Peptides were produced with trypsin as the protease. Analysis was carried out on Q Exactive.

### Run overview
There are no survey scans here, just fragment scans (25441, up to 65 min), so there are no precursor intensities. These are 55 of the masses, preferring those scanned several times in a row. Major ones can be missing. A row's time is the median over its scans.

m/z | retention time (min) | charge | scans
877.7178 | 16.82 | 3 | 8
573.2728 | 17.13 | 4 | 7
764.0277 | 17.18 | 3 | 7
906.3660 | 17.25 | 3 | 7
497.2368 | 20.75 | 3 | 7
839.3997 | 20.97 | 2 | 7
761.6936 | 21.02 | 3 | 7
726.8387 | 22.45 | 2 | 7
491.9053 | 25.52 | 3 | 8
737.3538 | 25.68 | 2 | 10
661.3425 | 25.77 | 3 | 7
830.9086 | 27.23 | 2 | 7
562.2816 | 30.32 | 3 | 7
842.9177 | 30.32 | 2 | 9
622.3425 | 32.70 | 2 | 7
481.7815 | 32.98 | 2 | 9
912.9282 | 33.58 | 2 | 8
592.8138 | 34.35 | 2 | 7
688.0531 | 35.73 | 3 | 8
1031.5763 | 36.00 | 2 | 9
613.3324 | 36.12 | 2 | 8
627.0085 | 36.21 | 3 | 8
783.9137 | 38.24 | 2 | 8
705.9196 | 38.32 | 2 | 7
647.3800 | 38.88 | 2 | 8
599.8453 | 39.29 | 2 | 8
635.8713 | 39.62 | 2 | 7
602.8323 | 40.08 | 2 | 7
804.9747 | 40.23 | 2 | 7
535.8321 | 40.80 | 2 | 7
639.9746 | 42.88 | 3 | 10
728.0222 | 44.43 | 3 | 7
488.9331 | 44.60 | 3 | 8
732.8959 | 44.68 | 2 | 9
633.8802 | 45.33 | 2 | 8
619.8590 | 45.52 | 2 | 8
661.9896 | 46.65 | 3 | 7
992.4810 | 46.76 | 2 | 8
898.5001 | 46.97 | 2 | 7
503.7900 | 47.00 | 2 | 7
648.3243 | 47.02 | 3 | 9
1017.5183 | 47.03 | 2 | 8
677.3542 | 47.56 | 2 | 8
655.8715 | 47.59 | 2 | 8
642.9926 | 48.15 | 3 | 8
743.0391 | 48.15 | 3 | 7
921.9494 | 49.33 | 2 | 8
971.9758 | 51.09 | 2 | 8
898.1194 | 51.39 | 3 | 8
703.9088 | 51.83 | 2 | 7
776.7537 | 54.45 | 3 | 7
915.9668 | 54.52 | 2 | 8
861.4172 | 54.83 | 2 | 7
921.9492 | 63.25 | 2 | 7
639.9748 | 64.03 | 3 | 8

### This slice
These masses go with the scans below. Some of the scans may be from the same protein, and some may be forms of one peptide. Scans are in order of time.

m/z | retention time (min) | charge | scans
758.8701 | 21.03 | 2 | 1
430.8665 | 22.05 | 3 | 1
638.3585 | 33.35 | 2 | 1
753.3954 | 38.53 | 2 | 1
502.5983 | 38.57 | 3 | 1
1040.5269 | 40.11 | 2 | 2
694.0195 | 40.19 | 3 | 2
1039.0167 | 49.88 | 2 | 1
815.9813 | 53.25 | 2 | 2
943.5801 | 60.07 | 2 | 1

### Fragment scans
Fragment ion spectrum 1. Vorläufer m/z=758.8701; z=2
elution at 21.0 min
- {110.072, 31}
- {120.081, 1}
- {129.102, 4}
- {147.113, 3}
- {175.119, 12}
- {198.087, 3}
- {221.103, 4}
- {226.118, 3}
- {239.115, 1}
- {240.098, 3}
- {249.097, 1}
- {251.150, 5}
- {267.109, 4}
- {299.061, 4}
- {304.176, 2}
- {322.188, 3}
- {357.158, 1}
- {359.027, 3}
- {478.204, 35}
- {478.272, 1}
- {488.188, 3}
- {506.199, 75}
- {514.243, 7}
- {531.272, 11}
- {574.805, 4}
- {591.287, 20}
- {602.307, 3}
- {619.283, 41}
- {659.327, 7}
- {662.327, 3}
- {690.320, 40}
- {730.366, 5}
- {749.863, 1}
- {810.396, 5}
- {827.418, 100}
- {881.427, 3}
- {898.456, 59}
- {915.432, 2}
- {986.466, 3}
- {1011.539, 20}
Fragment annotation:
- Imm-H, 110.072
- y1, 175.119
- int(PAG), 226.118
- int(EH-CO), 239.115
- b2, 240.098
- int(EH-H2O), 249.097
- int(HL), 251.150
- int(EH), 267.109
- int(HLA), 322.188
- int(PMQ), 357.158
- a4, 478.204
- b4-H2O, 488.188
- b4, 506.199
- y4-NH3, 514.243
- y4, 531.272
- y11++, 574.805
- a5, 591.287
- y5, 602.307
- b5, 619.283
- y6, 659.327
- a6, 662.327
- b6, 690.320
- y7, 730.366
- precursor-H2O++, 749.863
- y8-NH3, 810.396
- y8, 827.418
- y9-NH3, 881.427
- y9, 898.456
- b9, 915.432
- b10, 986.466
- y10, 1011.539
Assignment: [Gln->pyro-Glu]-QQEHLAPAGAPMQR
P(correct): 99%

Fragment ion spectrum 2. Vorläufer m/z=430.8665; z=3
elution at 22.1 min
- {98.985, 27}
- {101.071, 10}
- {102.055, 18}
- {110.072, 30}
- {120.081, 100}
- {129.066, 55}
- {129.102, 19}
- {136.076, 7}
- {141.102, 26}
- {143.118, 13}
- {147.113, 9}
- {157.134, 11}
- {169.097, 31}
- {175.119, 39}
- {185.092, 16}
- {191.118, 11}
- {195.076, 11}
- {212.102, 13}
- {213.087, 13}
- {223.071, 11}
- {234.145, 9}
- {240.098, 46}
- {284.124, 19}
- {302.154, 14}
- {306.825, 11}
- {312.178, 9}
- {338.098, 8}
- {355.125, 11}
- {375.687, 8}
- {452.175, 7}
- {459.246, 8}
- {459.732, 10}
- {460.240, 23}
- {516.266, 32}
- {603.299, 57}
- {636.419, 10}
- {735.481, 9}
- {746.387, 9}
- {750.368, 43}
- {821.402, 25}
Fragment annotation:
- Imm-Q, 101.071
- a1, 102.055
- Imm-H, 110.072
- Imm-F, 120.081
- int(PA-CO), 141.102
- int(PA), 169.097
- y1, 175.119
- int(DP-CO), 185.092
- int(DP), 213.087
- b2-H2O, 240.098
- int(DPA), 284.124
- y5++, 302.154
- y8+++, 306.825
- y2, 312.178
- b3-H2O, 355.125
- y6++, 375.687
- b4-H2O, 452.175
- y3, 459.246
- y8++, 459.732
- y4, 516.266
- y5, 603.299
- y6, 750.368
- y7, 821.402
Assignment: EQDPAFSGFHR
P(correct): 99%

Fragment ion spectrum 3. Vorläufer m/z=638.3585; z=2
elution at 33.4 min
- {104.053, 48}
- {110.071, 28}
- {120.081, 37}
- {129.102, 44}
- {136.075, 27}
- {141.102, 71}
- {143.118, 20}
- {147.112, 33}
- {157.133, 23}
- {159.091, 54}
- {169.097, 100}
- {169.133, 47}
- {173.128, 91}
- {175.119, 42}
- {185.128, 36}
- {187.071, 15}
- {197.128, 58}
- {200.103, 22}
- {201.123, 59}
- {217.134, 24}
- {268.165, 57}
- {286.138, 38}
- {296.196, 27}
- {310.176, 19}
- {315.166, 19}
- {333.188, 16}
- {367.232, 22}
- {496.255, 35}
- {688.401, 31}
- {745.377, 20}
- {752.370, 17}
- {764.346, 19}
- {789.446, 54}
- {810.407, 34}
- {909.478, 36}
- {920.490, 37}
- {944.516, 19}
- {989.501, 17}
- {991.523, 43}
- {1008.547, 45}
Fragment annotation:
- y1-H2O, 129.102
- Imm-Y, 136.075
- a2, 141.102
- y1, 147.112
- Imm-W, 159.091
- b2, 169.097
- b3, 268.165
- int(PVV), 296.196
- y2, 310.176
- int(VSQ), 315.166
- b4, 367.232
- y3, 496.255
- y6, 810.407
- y7, 909.478
- y8-NH3, 991.523
- y8, 1008.547
Assignment: APVVVSQVWYK
P(correct): 99%

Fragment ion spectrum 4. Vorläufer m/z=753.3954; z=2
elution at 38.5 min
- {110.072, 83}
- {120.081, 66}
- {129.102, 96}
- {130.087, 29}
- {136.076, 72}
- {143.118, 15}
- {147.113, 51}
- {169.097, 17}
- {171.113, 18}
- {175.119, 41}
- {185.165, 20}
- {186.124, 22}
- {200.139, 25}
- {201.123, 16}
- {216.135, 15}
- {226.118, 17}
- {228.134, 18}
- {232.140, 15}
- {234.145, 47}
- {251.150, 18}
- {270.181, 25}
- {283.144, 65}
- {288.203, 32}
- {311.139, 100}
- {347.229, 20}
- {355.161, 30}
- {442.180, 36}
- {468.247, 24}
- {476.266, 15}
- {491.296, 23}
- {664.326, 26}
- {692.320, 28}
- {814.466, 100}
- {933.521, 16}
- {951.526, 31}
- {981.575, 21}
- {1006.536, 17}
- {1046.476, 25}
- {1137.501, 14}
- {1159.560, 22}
Fragment annotation:
- Imm-H, 110.072
- Imm-F, 120.081
- y1-H2O, 129.102
- y1-NH3, 130.087
- Imm-Y, 136.076
- y1, 147.113
- int(LS), 201.123
- y2-H2O, 216.135
- y2, 234.145
- int(LH), 251.150
- a2, 283.144
- b2, 311.139
- y3, 347.229
- int(PEQ), 355.161
- b3, 442.180
- int(PEQI), 468.247
- y8++, 476.266
- a5, 664.326
- b5, 692.320
- y7, 814.466
- y8-H2O, 933.521
- y8, 951.526
- b8, 1046.476
- b9, 1159.560
Assignment: YFMLHPEQILSK
P(correct): 99%

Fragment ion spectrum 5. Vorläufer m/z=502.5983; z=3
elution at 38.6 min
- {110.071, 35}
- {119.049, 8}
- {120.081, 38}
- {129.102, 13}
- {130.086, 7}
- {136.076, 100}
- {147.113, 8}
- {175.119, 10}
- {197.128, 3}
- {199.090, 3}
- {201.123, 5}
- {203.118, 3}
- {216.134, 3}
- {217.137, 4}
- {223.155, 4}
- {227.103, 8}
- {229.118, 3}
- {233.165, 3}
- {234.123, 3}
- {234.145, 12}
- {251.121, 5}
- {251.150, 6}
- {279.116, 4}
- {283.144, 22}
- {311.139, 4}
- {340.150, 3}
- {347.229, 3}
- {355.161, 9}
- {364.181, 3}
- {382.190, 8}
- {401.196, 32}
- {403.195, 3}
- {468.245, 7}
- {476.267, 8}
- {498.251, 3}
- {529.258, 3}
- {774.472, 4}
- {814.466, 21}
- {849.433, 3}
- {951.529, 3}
The same neutral mass as scan 4, in a different charge state and at about the same time. The peaks in common include scan 4's b2, y1, y2, y3, y7, y8 and y8++.
Fragment annotation:
- Imm-H, 110.071
- Imm-F, 120.081
- y1-H2O, 129.102
- y1-NH3, 130.086
- Imm-Y, 136.076
- y1, 147.113
- int(LS), 201.123
- y2-H2O, 216.134
- int(LH-CO), 223.155
- int(PE), 227.103
- y2, 234.145
- int(FM-CO), 251.121
- int(LH), 251.150
- int(FM), 279.116
- a2, 283.144
- b2, 311.139
- y3, 347.229
- int(PEQ), 355.161
- int(MLH), 382.190
- int(PEQI), 468.245
- y8++, 476.267
- int(FMLH), 529.258
- y7, 814.466
- y8, 951.529
Assignment: YFMLHPEQILSK
P(correct): 99%

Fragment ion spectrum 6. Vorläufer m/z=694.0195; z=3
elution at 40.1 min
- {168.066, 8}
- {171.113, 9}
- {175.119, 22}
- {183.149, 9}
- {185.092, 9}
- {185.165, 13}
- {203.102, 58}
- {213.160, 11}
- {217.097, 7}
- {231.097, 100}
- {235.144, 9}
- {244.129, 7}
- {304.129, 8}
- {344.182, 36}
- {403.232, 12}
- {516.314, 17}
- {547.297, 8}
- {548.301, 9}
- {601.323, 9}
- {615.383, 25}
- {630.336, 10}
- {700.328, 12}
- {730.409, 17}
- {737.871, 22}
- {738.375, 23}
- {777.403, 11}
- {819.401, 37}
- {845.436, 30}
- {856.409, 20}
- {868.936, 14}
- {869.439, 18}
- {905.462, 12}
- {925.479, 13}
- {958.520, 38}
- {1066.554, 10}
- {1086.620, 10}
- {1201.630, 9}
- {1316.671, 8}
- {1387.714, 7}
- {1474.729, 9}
Fragment annotation:
- y1, 175.119
- int(IV-CO), 185.165
- a2, 203.102
- int(IV), 213.160
- b2, 231.097
- int(DK), 244.129
- b3, 344.182
- y3, 403.232
- y4, 516.314
- y10++, 601.323
- y5, 615.383
- y6, 730.409
- y13++, 737.871
- y13++ iso1, 738.375
- y14++, 819.401
- y7, 845.436
- y15++, 868.936
- y15++ iso1, 869.439
- y16++, 925.479
- y8, 958.520
- y9, 1086.620
- y10, 1201.630
- y11, 1316.671
- y12, 1387.714
- y13, 1474.729
Assignment: TEIVYSADDKLDDVILDR
P(correct): 99%

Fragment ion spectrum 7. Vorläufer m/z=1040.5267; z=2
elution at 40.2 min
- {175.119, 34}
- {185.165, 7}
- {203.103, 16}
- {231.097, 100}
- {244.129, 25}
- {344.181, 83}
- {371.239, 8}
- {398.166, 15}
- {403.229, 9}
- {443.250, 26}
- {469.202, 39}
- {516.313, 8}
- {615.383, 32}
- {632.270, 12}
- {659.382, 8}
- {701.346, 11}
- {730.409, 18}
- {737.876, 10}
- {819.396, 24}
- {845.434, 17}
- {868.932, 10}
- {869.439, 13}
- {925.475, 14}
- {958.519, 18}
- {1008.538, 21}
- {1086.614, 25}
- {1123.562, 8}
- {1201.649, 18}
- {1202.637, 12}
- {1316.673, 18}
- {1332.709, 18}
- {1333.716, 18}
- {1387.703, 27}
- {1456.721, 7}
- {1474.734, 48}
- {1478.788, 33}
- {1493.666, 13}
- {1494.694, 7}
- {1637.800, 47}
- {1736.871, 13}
The same neutral mass as scan 6, at another charge and at about the same time. Shared peaks include that scan's y10, y11, y12, y13, y13++, y14++, y15++ and y16++.
Fragment annotation:
- y1, 175.119
- a2, 203.103
- b2, 231.097
- int(DK), 244.129
- b3, 344.181
- y3, 403.229
- b4, 443.250
- y4, 516.313
- y5, 615.383
- y6, 730.409
- y13++, 737.876
- y14++, 819.396
- y7, 845.434
- y15++, 868.932
- y15++ iso1, 869.439
- y16++, 925.475
- y8, 958.519
- y9, 1086.614
- y10, 1201.649
- y11, 1316.673
- y12, 1387.703
- y13-H2O, 1456.721
- y13, 1474.734
- y14, 1637.800
- y15, 1736.871
Assignment: TEIVYSADDKLDDVILDR
P(correct): 99%

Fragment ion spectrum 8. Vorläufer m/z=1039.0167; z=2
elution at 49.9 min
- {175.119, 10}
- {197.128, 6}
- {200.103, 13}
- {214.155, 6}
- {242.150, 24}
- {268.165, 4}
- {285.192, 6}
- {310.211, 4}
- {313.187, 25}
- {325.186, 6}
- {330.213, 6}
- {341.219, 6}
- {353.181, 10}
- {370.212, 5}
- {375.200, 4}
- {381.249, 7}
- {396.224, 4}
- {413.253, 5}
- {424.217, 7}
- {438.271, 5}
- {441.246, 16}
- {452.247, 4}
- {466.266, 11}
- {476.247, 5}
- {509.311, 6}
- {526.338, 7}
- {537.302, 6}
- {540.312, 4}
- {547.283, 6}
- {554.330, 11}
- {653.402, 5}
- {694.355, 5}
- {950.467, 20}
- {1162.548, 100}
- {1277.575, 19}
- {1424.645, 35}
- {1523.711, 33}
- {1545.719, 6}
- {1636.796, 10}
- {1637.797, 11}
Fragment annotation:
- y1, 175.119
- int(AQ), 200.103
- a3, 214.155
- b3, 242.150
- a4, 285.192
- b4, 313.187
- int(QIV), 341.219
- int(GLAQ), 370.212
- y3, 375.200
- a5, 413.253
- b5-NH3, 424.217
- b5, 441.246
- y4, 476.247
- a6, 526.338
- b6-NH3, 537.302
- y5, 547.283
- b6, 554.330
- b7, 653.402
- y6, 694.355
- y9, 950.467
- y11, 1162.548
- y12, 1277.575
- y13, 1424.645
- y14, 1523.711
- y15, 1636.796
- y15 iso1, 1637.797
Assignment: AGLAQIVFDPDNAAFATAER
P(correct): 99%

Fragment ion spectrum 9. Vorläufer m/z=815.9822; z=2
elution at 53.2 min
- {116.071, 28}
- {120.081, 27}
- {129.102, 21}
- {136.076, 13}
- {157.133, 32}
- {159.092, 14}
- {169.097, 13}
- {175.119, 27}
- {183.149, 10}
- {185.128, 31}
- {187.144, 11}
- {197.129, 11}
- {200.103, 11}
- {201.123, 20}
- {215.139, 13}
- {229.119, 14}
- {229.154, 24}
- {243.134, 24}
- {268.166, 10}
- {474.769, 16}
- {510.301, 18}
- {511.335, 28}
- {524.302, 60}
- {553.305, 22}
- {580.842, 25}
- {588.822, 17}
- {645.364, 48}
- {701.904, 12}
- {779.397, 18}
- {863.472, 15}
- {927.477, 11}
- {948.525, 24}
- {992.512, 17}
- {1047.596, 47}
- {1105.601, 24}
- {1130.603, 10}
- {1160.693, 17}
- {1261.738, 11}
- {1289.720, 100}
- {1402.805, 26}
Fragment annotation:
- y1, 116.071
- a2, 157.133
- b2, 185.128
- int(LE-CO), 215.139
- y2, 229.154
- int(LE), 243.134
- b9++, 474.769
- b5, 511.335
- b10++, 524.302
- b11++, 580.842
- b12++, 645.364
- b13++, 701.904
- b9, 948.525
- b10, 1047.596
- b12, 1289.720
- b13, 1402.805
Assignment: AIIGRPPENVLEILP
P(correct): 99%

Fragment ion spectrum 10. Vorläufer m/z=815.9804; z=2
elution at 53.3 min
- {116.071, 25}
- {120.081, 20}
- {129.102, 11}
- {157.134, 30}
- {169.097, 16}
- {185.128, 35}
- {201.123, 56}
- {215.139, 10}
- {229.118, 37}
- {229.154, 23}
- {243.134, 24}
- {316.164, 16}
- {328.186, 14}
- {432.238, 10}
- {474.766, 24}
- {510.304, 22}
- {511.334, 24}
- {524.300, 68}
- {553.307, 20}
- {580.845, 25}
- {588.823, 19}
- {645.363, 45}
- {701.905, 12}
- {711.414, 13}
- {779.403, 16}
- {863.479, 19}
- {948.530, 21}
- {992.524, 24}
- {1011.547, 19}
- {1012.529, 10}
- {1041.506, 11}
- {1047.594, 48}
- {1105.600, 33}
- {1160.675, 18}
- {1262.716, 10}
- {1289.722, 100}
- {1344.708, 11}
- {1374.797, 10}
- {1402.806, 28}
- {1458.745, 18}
The same precursor as scan 9 and at about the same time. Recurring here: that scan's b10++, b11++, b12, b12++, b13, b13++, y1 and y2.
Fragment annotation:
- y1, 116.071
- a2, 157.134
- b2, 185.128
- int(LE-CO), 215.139
- y2, 229.154
- int(LE), 243.134
- b9++, 474.766
- b5, 511.334
- b10++, 524.300
- b11++, 580.845
- b12++, 645.363
- b13++, 701.905
- b9, 948.530
- b10, 1047.594
- b11, 1160.675
- b12, 1289.722
- b13, 1402.806
Assignment: AIIGRPPENVLEILP
P(correct): 99%

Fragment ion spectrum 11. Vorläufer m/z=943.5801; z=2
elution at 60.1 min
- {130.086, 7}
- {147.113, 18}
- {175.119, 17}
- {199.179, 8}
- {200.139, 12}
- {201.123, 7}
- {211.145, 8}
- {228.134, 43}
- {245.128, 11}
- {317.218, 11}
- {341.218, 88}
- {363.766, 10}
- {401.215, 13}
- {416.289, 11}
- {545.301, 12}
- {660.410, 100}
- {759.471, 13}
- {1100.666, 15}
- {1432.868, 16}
Fragment annotation:
- y1-NH3, 130.086
- y1, 147.113
- a2, 200.139
- b2, 228.134
- int(PF), 245.128
- y3, 317.218
- b3, 341.218
- int(PFVG), 401.215
- y4, 416.289
- y6, 660.410
- y7, 759.471
- y14, 1432.868
Assignment: NLLIYGLGGILVPFVGIK
P(correct): 90%

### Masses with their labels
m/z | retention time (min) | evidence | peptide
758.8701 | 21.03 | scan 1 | [Gln->pyro-Glu]-QQEHLAPAGAPMQR
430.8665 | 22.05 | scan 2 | EQDPAFSGFHR
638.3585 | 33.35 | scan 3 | APVVVSQVWYK
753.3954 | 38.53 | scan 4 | YFMLHPEQILSK
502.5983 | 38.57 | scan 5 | YFMLHPEQILSK
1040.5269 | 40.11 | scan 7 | TEIVYSADDKLDDVILDR
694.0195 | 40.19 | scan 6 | TEIVYSADDKLDDVILDR
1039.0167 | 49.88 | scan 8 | AGLAQIVFDPDNAAFATAER
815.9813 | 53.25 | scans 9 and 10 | AIIGRPPENVLEILP
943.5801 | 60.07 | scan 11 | NLLIYGLGGILVPFVGIK